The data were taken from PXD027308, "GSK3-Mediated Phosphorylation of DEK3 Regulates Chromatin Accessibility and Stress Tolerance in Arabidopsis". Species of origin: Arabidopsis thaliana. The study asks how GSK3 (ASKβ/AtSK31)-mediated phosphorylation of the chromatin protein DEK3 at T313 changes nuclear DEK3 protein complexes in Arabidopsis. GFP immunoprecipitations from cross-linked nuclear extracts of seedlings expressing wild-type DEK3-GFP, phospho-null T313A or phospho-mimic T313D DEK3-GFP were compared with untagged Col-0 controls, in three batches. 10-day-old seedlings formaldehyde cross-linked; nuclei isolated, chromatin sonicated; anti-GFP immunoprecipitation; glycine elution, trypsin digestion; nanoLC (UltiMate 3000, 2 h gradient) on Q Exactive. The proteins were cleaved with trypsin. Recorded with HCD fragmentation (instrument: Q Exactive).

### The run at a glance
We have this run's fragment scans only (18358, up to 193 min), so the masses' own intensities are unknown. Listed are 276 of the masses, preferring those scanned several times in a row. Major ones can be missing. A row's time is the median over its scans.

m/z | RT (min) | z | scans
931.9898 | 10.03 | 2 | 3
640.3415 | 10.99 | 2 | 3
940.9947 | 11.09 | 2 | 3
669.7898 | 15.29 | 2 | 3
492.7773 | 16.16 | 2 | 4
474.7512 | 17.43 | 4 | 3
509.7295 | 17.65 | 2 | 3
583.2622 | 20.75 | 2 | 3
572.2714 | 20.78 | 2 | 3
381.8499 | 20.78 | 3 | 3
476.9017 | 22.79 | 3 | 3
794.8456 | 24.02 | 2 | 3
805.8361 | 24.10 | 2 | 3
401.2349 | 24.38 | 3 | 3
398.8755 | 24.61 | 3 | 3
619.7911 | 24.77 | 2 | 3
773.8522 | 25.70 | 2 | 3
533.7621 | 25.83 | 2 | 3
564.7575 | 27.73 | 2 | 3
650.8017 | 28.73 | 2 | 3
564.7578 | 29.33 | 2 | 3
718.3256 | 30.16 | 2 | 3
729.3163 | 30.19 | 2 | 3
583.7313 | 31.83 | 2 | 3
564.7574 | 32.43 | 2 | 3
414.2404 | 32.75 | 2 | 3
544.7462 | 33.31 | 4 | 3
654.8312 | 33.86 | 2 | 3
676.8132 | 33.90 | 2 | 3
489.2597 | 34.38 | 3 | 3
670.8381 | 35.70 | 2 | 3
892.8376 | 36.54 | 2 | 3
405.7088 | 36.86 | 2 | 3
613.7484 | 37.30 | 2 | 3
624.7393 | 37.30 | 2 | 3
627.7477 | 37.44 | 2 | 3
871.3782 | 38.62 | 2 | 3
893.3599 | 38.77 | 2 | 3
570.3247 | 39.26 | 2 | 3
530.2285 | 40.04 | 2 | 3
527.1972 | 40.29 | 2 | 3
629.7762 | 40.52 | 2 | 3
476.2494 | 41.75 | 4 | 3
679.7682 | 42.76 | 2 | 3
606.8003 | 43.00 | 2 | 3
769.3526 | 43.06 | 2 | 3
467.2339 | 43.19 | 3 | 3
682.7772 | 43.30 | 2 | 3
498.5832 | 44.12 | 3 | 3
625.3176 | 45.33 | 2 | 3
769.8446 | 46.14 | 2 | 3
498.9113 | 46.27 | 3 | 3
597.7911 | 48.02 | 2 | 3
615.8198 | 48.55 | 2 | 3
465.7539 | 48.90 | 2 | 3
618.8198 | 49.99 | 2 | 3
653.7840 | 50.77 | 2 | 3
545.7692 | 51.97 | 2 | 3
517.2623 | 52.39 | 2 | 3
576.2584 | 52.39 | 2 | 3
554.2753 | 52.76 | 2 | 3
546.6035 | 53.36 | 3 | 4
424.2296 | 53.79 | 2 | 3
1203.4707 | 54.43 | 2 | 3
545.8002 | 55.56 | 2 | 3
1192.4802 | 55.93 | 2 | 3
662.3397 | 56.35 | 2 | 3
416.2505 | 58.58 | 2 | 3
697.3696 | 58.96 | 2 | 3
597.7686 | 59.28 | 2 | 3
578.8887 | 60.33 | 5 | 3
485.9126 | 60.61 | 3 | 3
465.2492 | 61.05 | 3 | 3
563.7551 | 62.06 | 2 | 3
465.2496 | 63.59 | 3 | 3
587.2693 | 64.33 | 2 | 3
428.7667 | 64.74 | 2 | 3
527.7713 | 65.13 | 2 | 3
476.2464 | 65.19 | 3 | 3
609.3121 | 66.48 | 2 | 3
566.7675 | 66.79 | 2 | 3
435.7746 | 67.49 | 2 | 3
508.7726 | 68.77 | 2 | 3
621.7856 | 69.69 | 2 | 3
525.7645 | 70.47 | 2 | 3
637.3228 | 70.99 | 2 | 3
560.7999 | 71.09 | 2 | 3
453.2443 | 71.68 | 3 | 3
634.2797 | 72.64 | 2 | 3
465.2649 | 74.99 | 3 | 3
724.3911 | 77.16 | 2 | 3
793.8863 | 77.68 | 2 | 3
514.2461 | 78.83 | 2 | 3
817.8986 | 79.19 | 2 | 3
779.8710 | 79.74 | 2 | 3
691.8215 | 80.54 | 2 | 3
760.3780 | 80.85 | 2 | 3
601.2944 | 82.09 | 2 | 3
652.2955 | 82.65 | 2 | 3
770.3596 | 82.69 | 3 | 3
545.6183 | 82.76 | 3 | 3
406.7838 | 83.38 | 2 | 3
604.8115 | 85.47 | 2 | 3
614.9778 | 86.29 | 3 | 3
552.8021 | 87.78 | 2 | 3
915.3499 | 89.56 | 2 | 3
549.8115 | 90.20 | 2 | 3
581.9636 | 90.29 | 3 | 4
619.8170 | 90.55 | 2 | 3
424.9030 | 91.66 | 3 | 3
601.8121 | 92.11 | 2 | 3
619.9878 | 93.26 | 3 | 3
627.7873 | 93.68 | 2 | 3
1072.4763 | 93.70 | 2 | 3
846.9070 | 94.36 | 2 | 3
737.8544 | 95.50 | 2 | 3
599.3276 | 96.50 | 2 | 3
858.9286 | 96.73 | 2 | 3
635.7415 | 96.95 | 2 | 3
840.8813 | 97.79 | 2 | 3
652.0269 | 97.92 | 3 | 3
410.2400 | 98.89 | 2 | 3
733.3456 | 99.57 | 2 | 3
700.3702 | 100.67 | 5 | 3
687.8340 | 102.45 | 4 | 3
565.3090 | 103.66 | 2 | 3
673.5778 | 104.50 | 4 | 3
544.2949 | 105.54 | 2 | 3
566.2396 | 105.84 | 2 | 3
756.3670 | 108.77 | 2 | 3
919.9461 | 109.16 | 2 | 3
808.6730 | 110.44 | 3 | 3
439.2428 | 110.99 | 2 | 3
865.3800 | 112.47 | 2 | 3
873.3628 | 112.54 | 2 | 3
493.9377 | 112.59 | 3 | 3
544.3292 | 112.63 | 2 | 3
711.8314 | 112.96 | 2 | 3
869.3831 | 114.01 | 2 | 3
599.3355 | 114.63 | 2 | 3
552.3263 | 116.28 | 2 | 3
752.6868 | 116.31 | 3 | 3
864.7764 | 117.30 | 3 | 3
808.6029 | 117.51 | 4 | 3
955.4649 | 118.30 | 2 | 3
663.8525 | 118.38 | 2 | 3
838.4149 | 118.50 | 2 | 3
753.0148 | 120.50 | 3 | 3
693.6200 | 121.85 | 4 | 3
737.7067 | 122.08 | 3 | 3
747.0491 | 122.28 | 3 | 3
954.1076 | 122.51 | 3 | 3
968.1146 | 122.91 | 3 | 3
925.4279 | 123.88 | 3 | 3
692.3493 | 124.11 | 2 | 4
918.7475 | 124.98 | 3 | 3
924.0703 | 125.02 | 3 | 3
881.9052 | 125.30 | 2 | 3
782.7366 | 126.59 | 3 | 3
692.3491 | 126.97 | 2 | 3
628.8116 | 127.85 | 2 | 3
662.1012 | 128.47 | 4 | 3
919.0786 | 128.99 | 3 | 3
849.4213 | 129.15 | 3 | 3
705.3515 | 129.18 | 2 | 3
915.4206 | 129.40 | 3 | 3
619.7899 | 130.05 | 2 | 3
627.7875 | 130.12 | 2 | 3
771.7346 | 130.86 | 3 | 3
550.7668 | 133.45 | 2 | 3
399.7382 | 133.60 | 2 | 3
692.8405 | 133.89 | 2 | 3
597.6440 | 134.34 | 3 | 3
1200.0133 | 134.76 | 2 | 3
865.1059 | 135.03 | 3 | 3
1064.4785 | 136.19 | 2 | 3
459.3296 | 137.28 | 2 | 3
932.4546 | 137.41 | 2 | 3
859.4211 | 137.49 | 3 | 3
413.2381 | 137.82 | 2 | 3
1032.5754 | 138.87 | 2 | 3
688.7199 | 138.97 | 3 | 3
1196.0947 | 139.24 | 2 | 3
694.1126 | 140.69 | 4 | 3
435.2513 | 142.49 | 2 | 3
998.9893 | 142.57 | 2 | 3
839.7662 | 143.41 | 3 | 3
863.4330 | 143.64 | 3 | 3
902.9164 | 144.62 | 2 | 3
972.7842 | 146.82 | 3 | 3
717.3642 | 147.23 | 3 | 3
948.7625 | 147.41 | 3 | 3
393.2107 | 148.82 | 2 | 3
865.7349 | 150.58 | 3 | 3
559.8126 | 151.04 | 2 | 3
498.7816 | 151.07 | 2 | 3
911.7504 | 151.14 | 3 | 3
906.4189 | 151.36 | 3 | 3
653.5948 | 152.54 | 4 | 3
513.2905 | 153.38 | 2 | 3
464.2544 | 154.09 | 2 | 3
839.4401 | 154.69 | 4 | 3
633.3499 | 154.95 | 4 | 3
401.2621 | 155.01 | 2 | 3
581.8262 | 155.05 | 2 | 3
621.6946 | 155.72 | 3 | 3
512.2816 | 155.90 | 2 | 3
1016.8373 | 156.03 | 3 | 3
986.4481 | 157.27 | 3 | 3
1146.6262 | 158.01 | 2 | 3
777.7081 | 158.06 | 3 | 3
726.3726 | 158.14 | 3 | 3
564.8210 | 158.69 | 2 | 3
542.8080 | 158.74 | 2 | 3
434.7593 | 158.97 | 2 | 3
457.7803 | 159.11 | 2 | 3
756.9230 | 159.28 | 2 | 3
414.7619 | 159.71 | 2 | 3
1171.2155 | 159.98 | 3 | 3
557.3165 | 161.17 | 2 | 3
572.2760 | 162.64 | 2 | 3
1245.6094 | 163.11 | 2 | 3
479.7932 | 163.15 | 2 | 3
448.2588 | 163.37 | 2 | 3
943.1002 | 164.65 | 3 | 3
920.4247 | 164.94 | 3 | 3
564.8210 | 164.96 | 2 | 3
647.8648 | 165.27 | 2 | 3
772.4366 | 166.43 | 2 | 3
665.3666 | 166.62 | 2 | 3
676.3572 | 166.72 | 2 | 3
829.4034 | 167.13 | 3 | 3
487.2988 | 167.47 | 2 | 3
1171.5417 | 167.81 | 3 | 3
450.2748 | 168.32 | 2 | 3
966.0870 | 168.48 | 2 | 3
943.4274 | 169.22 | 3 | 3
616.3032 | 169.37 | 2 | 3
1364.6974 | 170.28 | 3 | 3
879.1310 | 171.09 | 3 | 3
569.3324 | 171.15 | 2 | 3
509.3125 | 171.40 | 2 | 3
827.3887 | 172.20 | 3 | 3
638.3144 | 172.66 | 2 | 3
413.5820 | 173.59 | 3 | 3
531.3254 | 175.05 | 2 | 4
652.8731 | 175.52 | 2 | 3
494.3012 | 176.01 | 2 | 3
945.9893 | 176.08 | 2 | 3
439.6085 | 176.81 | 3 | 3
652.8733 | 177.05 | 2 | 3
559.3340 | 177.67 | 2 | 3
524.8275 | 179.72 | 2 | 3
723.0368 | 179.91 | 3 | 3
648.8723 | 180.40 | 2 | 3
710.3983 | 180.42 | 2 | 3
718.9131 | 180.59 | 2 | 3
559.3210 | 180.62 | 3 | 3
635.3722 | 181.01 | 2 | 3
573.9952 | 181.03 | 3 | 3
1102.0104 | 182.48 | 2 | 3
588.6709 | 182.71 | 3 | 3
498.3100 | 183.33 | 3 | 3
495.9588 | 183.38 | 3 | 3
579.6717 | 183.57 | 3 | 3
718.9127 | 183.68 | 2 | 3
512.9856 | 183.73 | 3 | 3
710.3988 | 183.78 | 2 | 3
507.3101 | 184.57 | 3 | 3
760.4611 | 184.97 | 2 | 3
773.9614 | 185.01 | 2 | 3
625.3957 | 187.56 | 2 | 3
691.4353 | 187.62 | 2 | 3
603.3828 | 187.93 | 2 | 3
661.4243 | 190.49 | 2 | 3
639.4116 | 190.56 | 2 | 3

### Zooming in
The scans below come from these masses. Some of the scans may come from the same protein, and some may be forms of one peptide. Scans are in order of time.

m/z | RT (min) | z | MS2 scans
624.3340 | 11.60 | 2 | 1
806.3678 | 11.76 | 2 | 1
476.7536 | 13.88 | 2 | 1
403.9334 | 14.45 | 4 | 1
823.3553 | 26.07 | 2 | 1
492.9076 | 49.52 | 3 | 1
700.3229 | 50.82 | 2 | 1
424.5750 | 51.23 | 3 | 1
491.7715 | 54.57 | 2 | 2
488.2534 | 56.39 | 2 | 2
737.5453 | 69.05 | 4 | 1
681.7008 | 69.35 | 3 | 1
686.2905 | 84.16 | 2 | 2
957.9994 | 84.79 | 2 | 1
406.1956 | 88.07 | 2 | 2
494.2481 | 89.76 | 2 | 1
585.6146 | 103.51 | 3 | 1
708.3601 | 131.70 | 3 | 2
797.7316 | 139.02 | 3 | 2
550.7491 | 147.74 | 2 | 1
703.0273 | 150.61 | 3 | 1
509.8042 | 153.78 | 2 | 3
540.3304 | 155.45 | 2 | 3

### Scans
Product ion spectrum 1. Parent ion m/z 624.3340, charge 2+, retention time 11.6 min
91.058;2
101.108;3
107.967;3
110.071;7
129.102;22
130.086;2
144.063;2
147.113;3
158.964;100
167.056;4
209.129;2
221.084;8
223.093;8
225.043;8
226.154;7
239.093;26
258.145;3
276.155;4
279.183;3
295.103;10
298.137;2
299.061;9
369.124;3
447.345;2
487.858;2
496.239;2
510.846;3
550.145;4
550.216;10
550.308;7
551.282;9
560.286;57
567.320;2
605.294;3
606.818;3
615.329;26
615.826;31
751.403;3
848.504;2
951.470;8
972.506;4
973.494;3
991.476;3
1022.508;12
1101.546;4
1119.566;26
Top candidate: KPAAEKPVEEK, carrying a sodium ion in place of a proton (+21.982 Da) at an undetermined site [0.90]
Protein: Histone H2B.6 (H2B, O23629)
Marked peaks: 101.11 is a1, 129.10 is y1-H2O, 130.09 is y1-NH3, 147.11 is y1, 209.13 is b2-NH3, 226.15 is b2, 258.15 is y2-H2O, 276.16 is y2, 279.18 is b3-H2O, 551.28 is b10²⁺, 560.29 is y10²⁺, 605.29 is y5-H2O, 615.33 is prec-H2O²⁺, 615.83 is prec-NH3²⁺, 751.40 is y6, 951.47 is y8, 972.51 is b9, 1022.51 is y9, 1101.55 is b10, 1119.57 is y10

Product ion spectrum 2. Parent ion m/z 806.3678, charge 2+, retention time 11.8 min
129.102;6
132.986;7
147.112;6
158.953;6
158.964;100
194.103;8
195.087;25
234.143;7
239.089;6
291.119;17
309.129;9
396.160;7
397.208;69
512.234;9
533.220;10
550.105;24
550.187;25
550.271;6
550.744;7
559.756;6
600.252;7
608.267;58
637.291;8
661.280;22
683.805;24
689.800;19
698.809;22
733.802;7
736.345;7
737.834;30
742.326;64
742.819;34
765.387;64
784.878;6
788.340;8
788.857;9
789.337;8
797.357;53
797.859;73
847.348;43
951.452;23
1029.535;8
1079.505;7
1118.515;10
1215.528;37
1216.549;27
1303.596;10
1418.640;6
Top candidate: HGNSHQGEPRDYSK [0.99]
Marked peaks: 129.10 is y1-H2O, 147.11 is y1, 195.09 is b2, 234.14 is y2, 291.12 is b3-H2O, 309.13 is b3, 396.16 is b4, 397.21 is y3, 512.23 is y4, 533.22 is b5, 550.74 is b10²⁺, 608.27 is b11²⁺, 661.28 is b6, 689.80 is b12²⁺, 737.83 is y13²⁺, 765.39 is y6, 797.36 is prec-H2O²⁺, 797.86 is prec-NH3²⁺, 847.35 is b8, 951.45 is y8, 1079.51 is y9, 1215.53 is b11, 1216.55 is y10, 1303.60 is y11

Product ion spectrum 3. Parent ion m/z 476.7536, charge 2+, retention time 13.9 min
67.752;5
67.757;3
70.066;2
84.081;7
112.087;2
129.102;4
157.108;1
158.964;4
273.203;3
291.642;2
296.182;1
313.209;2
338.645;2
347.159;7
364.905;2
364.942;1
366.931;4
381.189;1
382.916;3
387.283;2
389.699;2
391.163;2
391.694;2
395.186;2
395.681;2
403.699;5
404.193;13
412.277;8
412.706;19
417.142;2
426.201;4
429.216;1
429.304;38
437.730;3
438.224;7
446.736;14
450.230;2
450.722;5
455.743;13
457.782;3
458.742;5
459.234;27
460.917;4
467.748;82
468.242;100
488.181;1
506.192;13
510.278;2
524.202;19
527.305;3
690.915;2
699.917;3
Top candidate: no peptide assigned

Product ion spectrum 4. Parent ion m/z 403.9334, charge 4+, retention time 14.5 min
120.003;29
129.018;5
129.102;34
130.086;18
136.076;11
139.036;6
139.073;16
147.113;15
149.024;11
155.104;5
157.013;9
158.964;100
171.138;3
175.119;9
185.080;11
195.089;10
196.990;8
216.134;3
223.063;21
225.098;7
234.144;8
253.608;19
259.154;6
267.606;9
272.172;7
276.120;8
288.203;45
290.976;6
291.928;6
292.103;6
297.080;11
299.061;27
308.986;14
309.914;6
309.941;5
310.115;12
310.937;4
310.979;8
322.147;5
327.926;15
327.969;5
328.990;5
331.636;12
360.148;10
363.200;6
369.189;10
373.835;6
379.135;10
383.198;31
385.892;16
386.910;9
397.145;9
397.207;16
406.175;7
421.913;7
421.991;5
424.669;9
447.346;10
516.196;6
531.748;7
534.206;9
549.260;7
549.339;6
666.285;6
Compared with scan 2, this peptide measures about 0.98 Da heavier. Shared peaks include scan 2's b2, y1, y2 and y3. Shifted by that mass: scan 2's b3 to 310.12, b4 to 397.15, b5 to 534.21.
Top candidate: HGN[+0.9840]SHQGEPRDYSK [0.98]
Marked peaks: 129.10 is y1-H2O, 130.09 is y1-NH3, 136.08 is Imm-Y, 147.11 is y1, 195.09 is b2, 216.13 is y2-H2O, 234.14 is y2, 267.61 is b5²⁺, 292.10 is b3-H2O, 310.12 is b3, 331.64 is b6²⁺, 360.15 is b7²⁺, 369.19 is internal PRD, 379.14 is b4-H2O, 383.20 is y6²⁺, 397.15 is b4, 397.21 is y3, 406.18 is b11³⁺, 424.67 is b8²⁺, 516.20 is b5-H2O, 531.75 is y9-NH3²⁺, 534.21 is b5

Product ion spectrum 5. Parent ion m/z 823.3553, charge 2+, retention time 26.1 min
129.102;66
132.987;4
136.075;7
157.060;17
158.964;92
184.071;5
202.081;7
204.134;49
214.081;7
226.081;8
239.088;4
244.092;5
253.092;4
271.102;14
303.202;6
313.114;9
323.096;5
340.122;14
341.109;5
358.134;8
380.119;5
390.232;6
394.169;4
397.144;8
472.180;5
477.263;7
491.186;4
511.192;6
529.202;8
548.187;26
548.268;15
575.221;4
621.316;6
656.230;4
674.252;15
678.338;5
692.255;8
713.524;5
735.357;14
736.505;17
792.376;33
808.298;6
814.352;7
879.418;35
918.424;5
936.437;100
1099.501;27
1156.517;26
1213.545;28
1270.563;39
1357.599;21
Top candidate: GGSSSGGGYGSGGGGSSSVKG [0.99]
Marked peaks: 136.08 is Imm-Y, 184.07 is b3-H2O, 202.08 is b3, 204.13 is y2, 271.10 is b4-H2O, 303.20 is y3, 358.13 is b5-H2O, 390.23 is y4, 472.18 is b7-H2O, 477.26 is y5, 529.20 is b8-H2O, 621.32 is y7, 678.34 is y8, 692.26 is b9-H2O, 735.36 is y9, 792.38 is y10, 814.35 is prec-H2O²⁺, 879.42 is y11, 918.42 is y12-H2O, 936.44 is y12, 1099.50 is y13, 1156.52 is y14, 1213.55 is y15, 1270.56 is y16, 1357.60 is y17

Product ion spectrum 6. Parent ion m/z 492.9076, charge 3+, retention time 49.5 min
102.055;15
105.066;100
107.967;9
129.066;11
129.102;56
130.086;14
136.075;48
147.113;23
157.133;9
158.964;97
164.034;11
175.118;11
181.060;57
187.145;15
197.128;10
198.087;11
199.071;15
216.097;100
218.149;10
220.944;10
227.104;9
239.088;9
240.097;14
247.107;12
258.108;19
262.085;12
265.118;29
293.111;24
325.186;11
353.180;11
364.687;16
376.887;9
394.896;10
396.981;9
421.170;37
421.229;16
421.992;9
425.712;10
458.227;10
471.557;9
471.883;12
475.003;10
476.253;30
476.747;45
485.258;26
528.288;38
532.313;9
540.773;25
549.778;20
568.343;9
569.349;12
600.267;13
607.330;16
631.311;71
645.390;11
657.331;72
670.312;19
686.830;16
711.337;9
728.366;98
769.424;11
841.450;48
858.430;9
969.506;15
Top candidate: SQYEQLAEQN[-17.0265]RK [0.50]; alternatively SQYEQLAEQ[-17.0265]NRK [0.20]
Positional isomers that this scan does not fully resolve.
Marked peaks (best match): 102.06 is Imm-E, 129.10 is y1-H2O, 130.09 is y1-NH3, 136.08 is Imm-Y, 147.11 is y1, 198.09 is b2-H2O, 199.07 is b2-NH3, 216.10 is b2, 240.10 is internal EQ-H2O, 258.11 is internal EQ, 265.12 is internal YE-CO, 293.11 is internal YE, 364.69 is y6²⁺, 421.17 is internal QYE, 421.23 is y7²⁺, 476.25 is y8-H2O²⁺, 476.75 is y8-NH3²⁺, 485.26 is y8²⁺, 528.29 is y4, 540.77 is y9-H2O²⁺, 549.78 is y9²⁺, 631.31 is y10²⁺, 657.33 is y5, 686.83 is y11-NH3²⁺, 711.34 is y6-NH3, 728.37 is y6, 841.45 is y7, 969.51 is y8

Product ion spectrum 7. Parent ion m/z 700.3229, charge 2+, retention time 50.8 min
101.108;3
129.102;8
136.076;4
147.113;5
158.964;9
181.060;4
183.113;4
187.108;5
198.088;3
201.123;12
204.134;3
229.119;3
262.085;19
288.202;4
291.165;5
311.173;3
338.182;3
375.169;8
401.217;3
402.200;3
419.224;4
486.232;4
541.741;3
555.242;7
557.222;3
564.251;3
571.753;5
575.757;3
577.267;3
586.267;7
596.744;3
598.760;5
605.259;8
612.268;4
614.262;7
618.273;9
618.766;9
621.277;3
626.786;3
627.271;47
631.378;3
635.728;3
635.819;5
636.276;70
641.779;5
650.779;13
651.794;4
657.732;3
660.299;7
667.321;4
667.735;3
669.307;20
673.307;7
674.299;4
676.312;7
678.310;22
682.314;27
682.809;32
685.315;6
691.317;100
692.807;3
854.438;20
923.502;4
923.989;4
Top candidate: EVATNSELVQSGK, carrying a calcium ion in place of two protons (+37.947 Da) at an undetermined site [0.65]
Marked peaks: 101.11 is Imm-K, 129.10 is y1-H2O, 147.11 is y1, 187.11 is y2-NH3, 201.12 is a2, 204.13 is y2, 229.12 is b2, 291.17 is y3, 401.22 is y4-H2O, 402.20 is y4-NH3, 419.22 is y4, 541.74 is y10-H2O²⁺, 577.27 is y11-H2O²⁺, 586.27 is y11²⁺, 631.38 is y6, 691.32 is prec-H2O²⁺

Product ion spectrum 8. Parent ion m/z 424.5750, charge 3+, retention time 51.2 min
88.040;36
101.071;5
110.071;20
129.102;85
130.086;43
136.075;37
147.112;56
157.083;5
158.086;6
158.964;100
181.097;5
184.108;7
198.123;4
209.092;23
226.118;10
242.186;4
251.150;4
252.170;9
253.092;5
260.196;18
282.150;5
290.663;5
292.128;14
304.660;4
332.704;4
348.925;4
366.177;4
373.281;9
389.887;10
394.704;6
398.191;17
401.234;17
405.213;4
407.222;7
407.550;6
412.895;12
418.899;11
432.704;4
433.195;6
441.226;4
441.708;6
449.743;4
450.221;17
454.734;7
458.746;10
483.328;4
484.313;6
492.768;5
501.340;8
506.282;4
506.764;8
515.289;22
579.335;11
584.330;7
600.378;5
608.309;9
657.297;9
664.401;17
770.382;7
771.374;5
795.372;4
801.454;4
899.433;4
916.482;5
Top candidate: NKLDHYQILK [0.99]
Protein: Large ribosomal subunit protein uL23z (RPL23AA, Q8LD46) (or a close relative)
Marked peaks: 88.04 is Imm-D, 101.07 is Imm-Q, 110.07 is Imm-H, 129.10 is y1-H2O, 130.09 is y1-NH3, 136.08 is Imm-Y, 147.11 is y1, 226.12 is b2-NH3, 242.19 is y2-H2O, 253.09 is internal DH, 260.20 is y2, 292.13 is internal YQ, 304.66 is b5²⁺, 332.70 is y5²⁺, 366.18 is internal LDH, 373.28 is y3, 401.23 is y6²⁺, 405.21 is internal YQI, 418.90 is prec-NH3³⁺, 441.71 is b7-NH3²⁺, 449.74 is y7-H2O²⁺, 450.22 is b7²⁺, 458.75 is y7²⁺, 483.33 is y4-H2O, 484.31 is y4-NH3, 501.34 is y4, 506.28 is y8-H2O²⁺, 506.76 is b8²⁺, 515.29 is y8²⁺, 579.34 is y9²⁺, 608.31 is b5, 664.40 is y5, 771.37 is b6, 801.45 is y6, 899.43 is b7, 916.48 is y7

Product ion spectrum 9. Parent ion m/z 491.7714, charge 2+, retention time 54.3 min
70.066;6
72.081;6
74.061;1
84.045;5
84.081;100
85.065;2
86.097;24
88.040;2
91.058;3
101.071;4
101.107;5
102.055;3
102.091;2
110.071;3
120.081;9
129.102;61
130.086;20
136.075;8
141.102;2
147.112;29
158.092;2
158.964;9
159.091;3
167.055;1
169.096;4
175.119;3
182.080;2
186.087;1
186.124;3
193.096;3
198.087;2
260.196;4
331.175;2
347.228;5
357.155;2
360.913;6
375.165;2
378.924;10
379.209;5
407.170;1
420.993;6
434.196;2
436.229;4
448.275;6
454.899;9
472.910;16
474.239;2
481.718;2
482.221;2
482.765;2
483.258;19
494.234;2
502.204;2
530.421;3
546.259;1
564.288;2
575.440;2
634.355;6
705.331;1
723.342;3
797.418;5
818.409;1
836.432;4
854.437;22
Top candidate: KGYWTSLK [0.99]
Protein: Large ribosomal subunit protein bL32c (rpl32, P61847)
Marked peaks: 74.06 is Imm-T, 84.08 is Imm-K-NH3, 86.10 is Imm-L/I, 101.11 is a1, 129.10 is y1-H2O, 130.09 is y1-NH3, 136.08 is Imm-Y, 147.11 is y1, 159.09 is Imm-W, 169.10 is b2-NH3, 186.12 is b2, 260.20 is y2, 331.18 is b3-H2O, 347.23 is y3, 357.16 is internal WTS-H2O, 375.17 is internal WTS, 407.17 is internal GYW, 448.28 is y4, 482.77 is prec-H2O²⁺, 483.26 is prec-NH3²⁺, 634.36 is y5, 705.33 is b6-H2O, 723.34 is b6, 797.42 is y6, 836.43 is b7, 854.44 is y7

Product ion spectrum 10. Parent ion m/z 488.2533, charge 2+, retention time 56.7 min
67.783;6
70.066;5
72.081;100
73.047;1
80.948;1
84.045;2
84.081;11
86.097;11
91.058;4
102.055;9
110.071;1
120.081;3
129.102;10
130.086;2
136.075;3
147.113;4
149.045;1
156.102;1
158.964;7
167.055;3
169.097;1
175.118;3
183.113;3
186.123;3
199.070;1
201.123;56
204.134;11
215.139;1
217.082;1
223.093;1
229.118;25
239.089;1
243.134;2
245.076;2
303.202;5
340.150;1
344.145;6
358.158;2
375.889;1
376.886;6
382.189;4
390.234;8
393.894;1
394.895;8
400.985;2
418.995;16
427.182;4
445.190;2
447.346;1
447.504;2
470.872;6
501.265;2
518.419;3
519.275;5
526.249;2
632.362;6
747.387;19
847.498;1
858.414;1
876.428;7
Top candidate: VEDDLVTGK [0.65]; alternatively VEDLDVTGK [0.05]
The peaks leave doubt about the order of one residue pair.
Protein: hypothetical protein (AT9943_LOCUS145, A0A7G2DRC8), if the peptide is right
Marked peaks (best match): 72.08 is Imm-V, 84.05 is Imm-E-H2O, 84.08 is Imm-K-NH3, 86.10 is Imm-L/I, 102.06 is Imm-E, 129.10 is y1-H2O, 130.09 is y1-NH3, 147.11 is y1, 186.12 is y2-H2O, 201.12 is a2, 204.13 is y2, 217.08 is internal ED-CO, 229.12 is b2, 245.08 is internal ED, 344.15 is b3, 632.36 is y6, 747.39 is y7, 858.41 is y8-H2O, 876.43 is y8

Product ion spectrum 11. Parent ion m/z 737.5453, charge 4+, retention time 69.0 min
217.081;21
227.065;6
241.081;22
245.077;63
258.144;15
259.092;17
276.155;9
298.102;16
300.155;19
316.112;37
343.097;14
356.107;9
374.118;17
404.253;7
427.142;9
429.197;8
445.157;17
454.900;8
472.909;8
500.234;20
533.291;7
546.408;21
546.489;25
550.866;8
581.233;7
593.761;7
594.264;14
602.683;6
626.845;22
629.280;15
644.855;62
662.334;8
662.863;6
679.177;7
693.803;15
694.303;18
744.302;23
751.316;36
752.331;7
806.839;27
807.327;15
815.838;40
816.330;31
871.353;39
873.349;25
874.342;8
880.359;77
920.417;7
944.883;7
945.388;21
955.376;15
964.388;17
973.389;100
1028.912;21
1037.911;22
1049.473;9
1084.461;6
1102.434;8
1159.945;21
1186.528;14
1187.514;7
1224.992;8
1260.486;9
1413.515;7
Top candidate: LADEAEDEEGEEEDAEHEEEEEKEK [0.99]
Protein: DEK domain-containing chromatin-associated protein 4 (DEK4, F4K4Y5)
Marked peaks: 217.08 is internal DE-CO, 227.07 is internal DE-H2O, 241.08 is internal EE-H2O, 245.08 is internal DE, 258.14 is y2-H2O, 259.09 is internal EE, 276.16 is y2, 298.10 is internal ADE-H2O, 300.16 is b3, 316.11 is internal ADE, 356.11 is internal EDE-H2O, 374.12 is internal EDE, 404.25 is y3, 429.20 is b4, 445.16 is internal DEAE, 500.23 is b5, 533.29 is y4, 593.76 is y9²⁺, 629.28 is b6, 662.33 is y5, 693.80 is y11²⁺, 694.30 is y11²⁺ isotope, 744.30 is b7, 751.32 is y12²⁺, 806.84 is y13-H2O²⁺, 807.33 is y13-NH3²⁺, 815.84 is y13²⁺, 871.35 is y14-H2O²⁺, 873.35 is b8, 880.36 is y14²⁺, 920.42 is y7, 944.88 is y15²⁺, 964.39 is y16-H2O²⁺, 973.39 is y16²⁺, 1028.91 is y17-H2O²⁺, 1037.91 is y17²⁺, 1102.43 is y18²⁺, 1159.95 is y19²⁺, 1186.53 is y9

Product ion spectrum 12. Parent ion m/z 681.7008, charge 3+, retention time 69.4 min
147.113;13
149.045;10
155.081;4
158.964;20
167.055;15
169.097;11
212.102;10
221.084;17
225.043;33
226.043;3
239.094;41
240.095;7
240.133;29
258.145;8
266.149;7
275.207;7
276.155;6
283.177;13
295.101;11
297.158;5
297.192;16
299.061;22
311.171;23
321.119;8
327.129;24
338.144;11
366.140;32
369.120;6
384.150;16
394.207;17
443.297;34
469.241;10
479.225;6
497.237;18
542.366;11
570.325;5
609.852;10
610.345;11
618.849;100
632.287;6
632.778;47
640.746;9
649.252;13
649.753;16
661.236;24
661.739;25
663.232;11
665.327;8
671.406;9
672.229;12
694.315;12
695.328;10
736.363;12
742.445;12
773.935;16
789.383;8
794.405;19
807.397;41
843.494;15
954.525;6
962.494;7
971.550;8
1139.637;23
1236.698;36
Top candidate: GPGGDIPAAAPPAQTAEVPAKK [0.98]
Protein: Large ribosomal subunit protein eL19y (RPL19C, P49693)
Marked peaks: 147.11 is y1, 155.08 is b2, 169.10 is internal PA, 212.10 is b3, 240.13 is internal PAA, 266.15 is internal APP, 275.21 is y2, 297.16 is internal PAQ, 297.19 is internal PAK, 311.17 is internal PAAA, 327.13 is internal PGGD, 366.14 is b5-H2O, 384.15 is b5, 394.21 is internal PPAQ, 443.30 is y4, 469.24 is a6, 479.23 is b6-H2O, 497.24 is b6, 542.37 is y5, 570.33 is y11²⁺, 609.85 is y12-H2O²⁺, 618.85 is y12²⁺, 665.33 is b8, 671.41 is y6, 736.36 is b9, 742.45 is y7, 773.94 is y16²⁺, 789.38 is b10-H2O, 807.40 is b10, 843.49 is y8, 954.53 is y9-NH3, 971.55 is y9, 1139.64 is y11, 1236.70 is y12

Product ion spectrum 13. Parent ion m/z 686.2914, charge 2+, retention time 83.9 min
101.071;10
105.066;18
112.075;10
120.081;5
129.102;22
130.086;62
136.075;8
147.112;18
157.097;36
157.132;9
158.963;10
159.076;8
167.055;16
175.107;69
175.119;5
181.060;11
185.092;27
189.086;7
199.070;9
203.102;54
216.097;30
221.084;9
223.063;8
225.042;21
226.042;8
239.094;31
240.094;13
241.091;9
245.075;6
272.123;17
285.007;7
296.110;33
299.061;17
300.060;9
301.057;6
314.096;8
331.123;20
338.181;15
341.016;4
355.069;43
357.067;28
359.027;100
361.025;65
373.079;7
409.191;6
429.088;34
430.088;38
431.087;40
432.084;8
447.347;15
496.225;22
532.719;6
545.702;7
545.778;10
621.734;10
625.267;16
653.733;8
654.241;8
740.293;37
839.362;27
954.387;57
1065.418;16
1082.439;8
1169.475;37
Top candidate: TTSQDVDESIC[+45.9877]K [0.90]
Protein: Small ribosomal subunit protein uS15y (RPS13B, P59224)
Marked peaks: 101.07 is Imm-Q, 129.10 is y1-H2O, 130.09 is y1-NH3, 147.11 is y1, 175.11 is a2, 185.09 is b2-H2O, 203.10 is b2, 272.12 is b3-H2O, 296.11 is y2, 331.12 is internal SQD, 409.19 is y3, 496.23 is y4, 532.72 is y9-H2O²⁺, 625.27 is y5, 740.29 is y6, 839.36 is y7, 954.39 is y8, 1065.42 is y9-NH3, 1082.44 is y9, 1169.48 is y10

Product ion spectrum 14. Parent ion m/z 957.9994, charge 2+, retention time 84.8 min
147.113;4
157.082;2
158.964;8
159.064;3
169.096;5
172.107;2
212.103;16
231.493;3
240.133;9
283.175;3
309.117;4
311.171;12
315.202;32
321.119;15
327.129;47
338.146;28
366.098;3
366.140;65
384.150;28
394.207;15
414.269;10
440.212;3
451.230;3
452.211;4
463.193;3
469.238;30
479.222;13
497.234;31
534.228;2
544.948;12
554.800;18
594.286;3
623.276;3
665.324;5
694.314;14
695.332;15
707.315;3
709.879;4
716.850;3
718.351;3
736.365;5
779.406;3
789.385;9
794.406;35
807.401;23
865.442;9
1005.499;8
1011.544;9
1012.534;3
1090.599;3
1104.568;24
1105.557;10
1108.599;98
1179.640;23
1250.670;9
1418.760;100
Relative to scan 12, the neutral mass is about 128.10 Da lighter. Recurring here: that scan's b3, b5, b6, b8, b9, b10 and y1. Moved by the same mass, divided by the ion's charge: scan 12's y4 to 315.20 (y3 here), y5 to 414.27 (y4 here), y11 to 1011.54 (y10 here), y12 to 1108.60 (y11 here), y12²⁺ to 554.80 (y11²⁺ here).
Top candidate: GPGGDIPAAAPPAQTAEVPAK [0.98]
Protein: Large ribosomal subunit protein eL19y (RPL19C, P49693)
Marked peaks: 147.11 is y1, 169.10 is internal PA, 212.10 is b3, 240.13 is internal PAA, 311.17 is internal PAAA, 315.20 is y3, 327.13 is internal PGGD, 366.14 is b5-H2O, 384.15 is b5, 394.21 is internal PPAQ, 414.27 is y4, 440.21 is internal PGGDI, 469.24 is a6, 479.22 is b6-H2O, 497.23 is b6, 554.80 is y11²⁺, 594.29 is b7, 665.32 is b8, 709.88 is y15²⁺, 718.35 is b9-H2O, 736.37 is b9, 779.41 is a10, 789.39 is b10-H2O, 807.40 is b10, 1011.54 is y10, 1108.60 is y11, 1179.64 is y12, 1250.67 is y13, 1418.76 is y15

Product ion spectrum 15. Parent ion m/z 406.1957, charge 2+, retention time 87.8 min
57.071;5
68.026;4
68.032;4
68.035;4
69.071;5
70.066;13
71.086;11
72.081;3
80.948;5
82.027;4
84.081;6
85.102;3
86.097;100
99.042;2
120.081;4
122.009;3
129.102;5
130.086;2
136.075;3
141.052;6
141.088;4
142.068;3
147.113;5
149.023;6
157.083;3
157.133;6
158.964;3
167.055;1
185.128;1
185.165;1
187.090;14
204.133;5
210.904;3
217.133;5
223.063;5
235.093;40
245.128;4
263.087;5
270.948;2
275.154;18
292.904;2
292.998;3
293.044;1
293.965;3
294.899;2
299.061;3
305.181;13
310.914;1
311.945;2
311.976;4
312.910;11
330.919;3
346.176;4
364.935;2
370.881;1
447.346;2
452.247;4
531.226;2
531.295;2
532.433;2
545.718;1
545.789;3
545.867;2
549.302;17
Top candidate: IC[+45.9877]PFTGK [0.90]
Protein: Large ribosomal subunit protein bL28c (RPL28, O22795)
Marked peaks: 70.07 is Imm-P, 84.08 is Imm-K-NH3, 86.10 is Imm-L/I, 120.08 is Imm-F, 129.10 is y1-H2O, 130.09 is y1-NH3, 147.11 is y1, 204.13 is y2, 217.13 is internal PF-CO, 235.09 is a2, 245.13 is internal PF, 263.09 is b2, 275.15 is y5²⁺, 305.18 is y3, 346.18 is internal PFT, 452.25 is y4, 531.30 is y5-H2O, 549.30 is y5

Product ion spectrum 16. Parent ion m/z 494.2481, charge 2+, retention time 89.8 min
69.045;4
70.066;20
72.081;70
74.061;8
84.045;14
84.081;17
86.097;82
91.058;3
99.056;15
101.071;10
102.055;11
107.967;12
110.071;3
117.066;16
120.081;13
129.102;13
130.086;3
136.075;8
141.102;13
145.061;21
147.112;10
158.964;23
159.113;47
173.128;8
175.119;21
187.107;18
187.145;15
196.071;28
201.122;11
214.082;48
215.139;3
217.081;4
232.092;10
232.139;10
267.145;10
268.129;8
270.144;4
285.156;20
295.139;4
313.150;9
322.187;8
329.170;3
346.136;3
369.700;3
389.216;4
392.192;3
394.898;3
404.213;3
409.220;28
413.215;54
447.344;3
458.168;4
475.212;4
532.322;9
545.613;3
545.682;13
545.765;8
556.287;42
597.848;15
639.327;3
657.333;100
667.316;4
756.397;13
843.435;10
Top candidate: GSSVTFSFR [0.99]
Marked peaks: 72.08 is Imm-V, 74.06 is Imm-T, 117.07 is a2, 120.08 is Imm-F, 145.06 is b2, 159.11 is internal SV-CO, 173.13 is internal VT-CO, 175.12 is y1, 187.11 is internal SV, 201.12 is internal VT, 214.08 is b3-H2O, 232.09 is b3, 313.15 is b4-H2O, 322.19 is y2, 329.17 is y5²⁺, 369.70 is y6-H2O²⁺, 392.19 is y3-NH3, 409.22 is y3, 413.22 is y7-H2O²⁺, 556.29 is y4, 639.33 is y5-H2O, 657.33 is y5, 756.40 is y6, 843.44 is y7

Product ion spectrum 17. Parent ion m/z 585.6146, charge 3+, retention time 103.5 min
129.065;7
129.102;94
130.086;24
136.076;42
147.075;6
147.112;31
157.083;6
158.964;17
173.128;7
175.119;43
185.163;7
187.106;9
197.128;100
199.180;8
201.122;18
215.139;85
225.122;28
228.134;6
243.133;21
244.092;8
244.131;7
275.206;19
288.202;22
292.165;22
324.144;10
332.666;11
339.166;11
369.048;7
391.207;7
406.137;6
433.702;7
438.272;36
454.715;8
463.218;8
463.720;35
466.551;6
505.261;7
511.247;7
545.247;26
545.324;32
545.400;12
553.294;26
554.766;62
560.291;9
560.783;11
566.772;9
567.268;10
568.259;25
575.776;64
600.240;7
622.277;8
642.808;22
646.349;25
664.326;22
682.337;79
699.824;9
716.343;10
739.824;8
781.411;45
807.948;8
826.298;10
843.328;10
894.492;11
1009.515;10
Top candidate: ELNNM[+15.9949]QDLVEDYKK [0.99]
Marked peaks: 129.10 is y1-H2O, 130.09 is y1-NH3, 136.08 is Imm-Y, 147.11 is y1, 215.14 is a2, 225.12 is b2-H2O, 228.13 is internal LN, 243.13 is b2, 244.09 is internal QD, 275.21 is y2, 292.17 is internal YK, 332.67 is y5-H2O²⁺, 339.17 is b3-H2O, 391.21 is y6²⁺, 438.27 is y3, 505.26 is y8²⁺, 553.29 is y4, 560.29 is y9-H2O²⁺, 600.24 is b5-H2O, 642.81 is y10²⁺, 664.33 is y5-H2O, 682.34 is y5, 699.82 is y11²⁺, 781.41 is y6, 843.33 is b7-H2O, 894.49 is y7, 1009.52 is y8

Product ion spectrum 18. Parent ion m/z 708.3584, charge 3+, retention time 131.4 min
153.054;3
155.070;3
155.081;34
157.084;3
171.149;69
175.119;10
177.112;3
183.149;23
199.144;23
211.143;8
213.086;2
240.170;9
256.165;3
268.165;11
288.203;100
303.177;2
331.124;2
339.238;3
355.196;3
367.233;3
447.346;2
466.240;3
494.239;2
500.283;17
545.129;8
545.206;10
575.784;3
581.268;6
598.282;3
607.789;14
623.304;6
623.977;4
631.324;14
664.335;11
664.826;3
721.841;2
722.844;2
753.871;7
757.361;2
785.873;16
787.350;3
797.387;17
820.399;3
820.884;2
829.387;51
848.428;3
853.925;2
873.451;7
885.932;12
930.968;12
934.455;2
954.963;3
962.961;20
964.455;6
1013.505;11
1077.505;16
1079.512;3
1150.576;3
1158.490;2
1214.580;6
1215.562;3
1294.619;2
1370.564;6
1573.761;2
Top candidate: VVGPISGADLHGM[+15.9949]LEMPDLR [0.99]
Marked peaks: 155.08 is internal GP, 171.15 is a2, 175.12 is y1, 183.15 is internal PI-CO, 199.14 is b2, 211.14 is internal PI, 213.09 is internal PD, 256.17 is b3, 268.17 is internal GPI, 288.20 is y2, 331.12 is internal SGAD, 355.20 is internal GPIS, 367.23 is internal VGPI, 500.28 is y4, 575.78 is y10-CH4SO²⁺, 607.79 is y10²⁺, 623.30 is y17³⁺, 631.32 is y5, 664.34 is y11²⁺, 721.84 is y12²⁺, 753.87 is y14-CH4SO²⁺, 757.36 is y13²⁺, 785.87 is y14²⁺, 797.39 is y15-CH4SO²⁺, 829.39 is y15²⁺, 853.93 is y16-CH4SO²⁺, 873.45 is y7, 885.93 is y16²⁺, 930.97 is y18-CH4SO²⁺, 934.46 is y17²⁺, 962.96 is y18²⁺, 1013.51 is y9-CH4SO, 1077.51 is y9

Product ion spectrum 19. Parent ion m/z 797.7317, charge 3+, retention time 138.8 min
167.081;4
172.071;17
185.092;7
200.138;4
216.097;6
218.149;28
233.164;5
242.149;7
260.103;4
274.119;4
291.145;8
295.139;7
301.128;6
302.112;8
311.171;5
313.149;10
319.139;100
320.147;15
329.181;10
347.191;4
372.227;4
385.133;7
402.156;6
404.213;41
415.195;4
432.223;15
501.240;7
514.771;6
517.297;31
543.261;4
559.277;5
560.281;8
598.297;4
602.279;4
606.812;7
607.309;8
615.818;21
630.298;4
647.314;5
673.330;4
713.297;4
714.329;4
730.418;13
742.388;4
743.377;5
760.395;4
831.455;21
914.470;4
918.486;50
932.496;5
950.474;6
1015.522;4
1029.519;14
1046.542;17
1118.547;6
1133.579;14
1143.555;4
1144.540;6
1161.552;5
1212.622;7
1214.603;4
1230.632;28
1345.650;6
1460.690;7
Top candidate: not identified

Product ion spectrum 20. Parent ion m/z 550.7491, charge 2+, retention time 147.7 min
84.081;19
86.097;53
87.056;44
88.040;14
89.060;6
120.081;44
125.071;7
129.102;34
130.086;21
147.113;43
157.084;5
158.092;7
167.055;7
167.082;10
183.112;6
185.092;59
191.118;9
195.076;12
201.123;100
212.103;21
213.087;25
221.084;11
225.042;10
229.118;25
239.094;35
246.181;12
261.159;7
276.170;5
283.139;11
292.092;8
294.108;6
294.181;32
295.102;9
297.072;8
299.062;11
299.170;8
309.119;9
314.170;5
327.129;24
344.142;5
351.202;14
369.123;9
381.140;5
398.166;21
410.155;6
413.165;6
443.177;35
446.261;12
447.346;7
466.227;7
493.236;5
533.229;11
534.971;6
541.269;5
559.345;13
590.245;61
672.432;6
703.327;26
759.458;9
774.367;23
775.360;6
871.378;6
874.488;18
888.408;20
Top candidate: DPNAIFC[+45.9877]FK [0.90]
Protein: Small ribosomal subunit protein eS24y (RPS24B, Q8LC83)
Marked peaks: 84.08 is Imm-K-NH3, 86.10 is Imm-L/I, 87.06 is Imm-N, 88.04 is a1, 120.08 is Imm-F, 129.10 is y1-H2O, 130.09 is y1-NH3, 147.11 is y1, 185.09 is a2, 195.08 is b2-H2O, 212.10 is internal PN, 213.09 is b2, 261.16 is internal IF, 276.17 is y2-H2O, 283.14 is internal PNA, 294.18 is y2, 297.07 is internal FC[+45.9877], 299.17 is internal NAI, 309.12 is b3-H2O, 327.13 is b3, 381.14 is b4-NH3, 398.17 is b4, 410.16 is internal IFC[+45.9877], 443.18 is y3, 493.24 is y8²⁺, 590.25 is y4, 703.33 is y5, 774.37 is y6, 871.38 is y7-NH3, 888.41 is y7

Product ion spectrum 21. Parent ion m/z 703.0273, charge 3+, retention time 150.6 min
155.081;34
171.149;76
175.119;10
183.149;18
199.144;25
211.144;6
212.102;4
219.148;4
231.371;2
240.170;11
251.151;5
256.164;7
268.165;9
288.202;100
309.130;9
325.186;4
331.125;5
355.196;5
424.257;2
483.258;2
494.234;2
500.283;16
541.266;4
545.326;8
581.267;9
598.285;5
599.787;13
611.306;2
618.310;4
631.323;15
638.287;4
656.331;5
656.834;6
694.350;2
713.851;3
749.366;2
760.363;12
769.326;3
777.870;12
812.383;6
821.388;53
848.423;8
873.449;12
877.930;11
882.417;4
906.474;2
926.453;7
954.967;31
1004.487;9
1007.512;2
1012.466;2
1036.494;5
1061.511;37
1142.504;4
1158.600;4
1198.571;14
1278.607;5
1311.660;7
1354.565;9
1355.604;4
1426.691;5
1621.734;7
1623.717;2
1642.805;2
Against scan 18, the neutral mass is about 15.99 Da lighter. The peaks in common include that scan's b2, b3, y1, y2, y4, y5 and y7. Shifted by that mass, divided by the ion's charge: scan 18's y9 to 1061.51, y10²⁺ to 599.79, y11²⁺ to 656.33, y12²⁺ to 713.85, y13²⁺ to 749.37.
Top candidate: VVGPISGADLHGMLEMPDLR [0.99]
Marked peaks: 155.08 is internal GP, 171.15 is a2, 175.12 is y1, 183.15 is internal PI-CO, 199.14 is b2, 211.14 is internal PI, 251.15 is internal LH, 256.16 is b3, 268.17 is internal GPI, 288.20 is y2, 331.13 is internal SGAD, 355.20 is internal GPIS, 483.26 is y4-NH3, 494.23 is y8-NH3²⁺, 500.28 is y4, 599.79 is y10²⁺, 631.32 is y5, 656.33 is y11²⁺, 656.83 is y11²⁺ isotope, 713.85 is y12²⁺, 749.37 is y13²⁺, 760.36 is y6, 777.87 is y14²⁺, 812.38 is y15-H2O²⁺, 821.39 is y15²⁺, 873.45 is y7, 877.93 is y16²⁺, 926.45 is y17²⁺, 954.97 is y18²⁺, 1004.49 is y8, 1061.51 is y9, 1198.57 is y10, 1311.66 is y11, 1426.69 is y12

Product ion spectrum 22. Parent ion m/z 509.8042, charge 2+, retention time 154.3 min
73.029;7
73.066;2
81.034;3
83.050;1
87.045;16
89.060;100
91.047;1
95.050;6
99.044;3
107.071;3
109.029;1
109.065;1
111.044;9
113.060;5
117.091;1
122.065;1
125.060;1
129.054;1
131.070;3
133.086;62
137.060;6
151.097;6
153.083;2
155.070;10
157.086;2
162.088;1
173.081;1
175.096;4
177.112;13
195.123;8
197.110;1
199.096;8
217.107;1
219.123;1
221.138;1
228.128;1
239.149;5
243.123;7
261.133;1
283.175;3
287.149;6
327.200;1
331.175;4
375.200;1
Top candidate: not identified

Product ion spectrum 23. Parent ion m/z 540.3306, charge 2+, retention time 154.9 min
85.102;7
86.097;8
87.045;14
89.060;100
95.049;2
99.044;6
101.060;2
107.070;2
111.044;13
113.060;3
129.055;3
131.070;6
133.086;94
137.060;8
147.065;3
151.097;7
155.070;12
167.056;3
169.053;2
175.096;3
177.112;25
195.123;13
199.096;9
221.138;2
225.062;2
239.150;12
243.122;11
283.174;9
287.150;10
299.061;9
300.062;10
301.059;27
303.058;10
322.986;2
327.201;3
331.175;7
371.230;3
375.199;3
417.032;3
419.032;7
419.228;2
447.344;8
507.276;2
Top candidate: none found

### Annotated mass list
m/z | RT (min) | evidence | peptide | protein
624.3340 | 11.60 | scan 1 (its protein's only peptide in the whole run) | KPAAEKPVEEK with a sodium ion in place of a proton (+21.982 Da); the site is not settled | H2B (rests on one peptide)
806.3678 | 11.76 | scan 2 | HGNSHQGEPRDYSK | -
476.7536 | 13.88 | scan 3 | not assigned | -
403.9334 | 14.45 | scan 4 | HGN[+0.9840]SHQGEPRDYSK | -
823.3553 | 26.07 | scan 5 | GGSSSGGGYGSGGGGSSSVKG | -
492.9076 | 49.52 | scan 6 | SQYEQLAEQN[-17.0265]RK (uncertain) | -
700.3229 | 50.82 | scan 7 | EVATNSELVQSGK and a calcium ion in place of two protons (+37.947 Da), position not fixed by the fragments (uncertain) | -
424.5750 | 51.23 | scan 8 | NKLDHYQILK | RPL23AA (or a close relative)
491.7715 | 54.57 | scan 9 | KGYWTSLK | rpl32
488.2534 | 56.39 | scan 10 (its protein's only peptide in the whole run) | VEDDLVTGK (uncertain) | hypothetical protein (A0A7G2DRC8), if the peptide is right (rests on one peptide)
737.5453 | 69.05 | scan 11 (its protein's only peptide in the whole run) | LADEAEDEEGEEEDAEHEEEEEKEK | DEK4 (rests on one peptide)
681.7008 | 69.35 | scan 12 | GPGGDIPAAAPPAQTAEVPAKK | RPL19C
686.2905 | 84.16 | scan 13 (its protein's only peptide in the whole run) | TTSQDVDESIC[+45.9877]K | RPS13B (rests on one peptide)
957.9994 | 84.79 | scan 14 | GPGGDIPAAAPPAQTAEVPAK | RPL19C
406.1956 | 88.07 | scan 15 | IC[+45.9877]PFTGK | RPL28
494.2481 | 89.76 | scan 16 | GSSVTFSFR | -
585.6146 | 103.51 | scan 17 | ELNNM[+15.9949]QDLVEDYKK | -
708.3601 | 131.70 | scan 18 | VVGPISGADLHGM[+15.9949]LEMPDLR | -
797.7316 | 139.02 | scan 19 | not assigned | -
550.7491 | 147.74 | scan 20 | DPNAIFC[+45.9877]FK | RPS24B
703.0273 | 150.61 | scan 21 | VVGPISGADLHGMLEMPDLR | -
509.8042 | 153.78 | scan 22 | not assigned | -
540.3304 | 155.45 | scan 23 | not assigned | -

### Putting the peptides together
- Scans 12 and 14: 2 peptides of Large ribosomal subunit protein eL19y (RPL19C, P49693). These scans cover residues 184-205 of its 208 residues.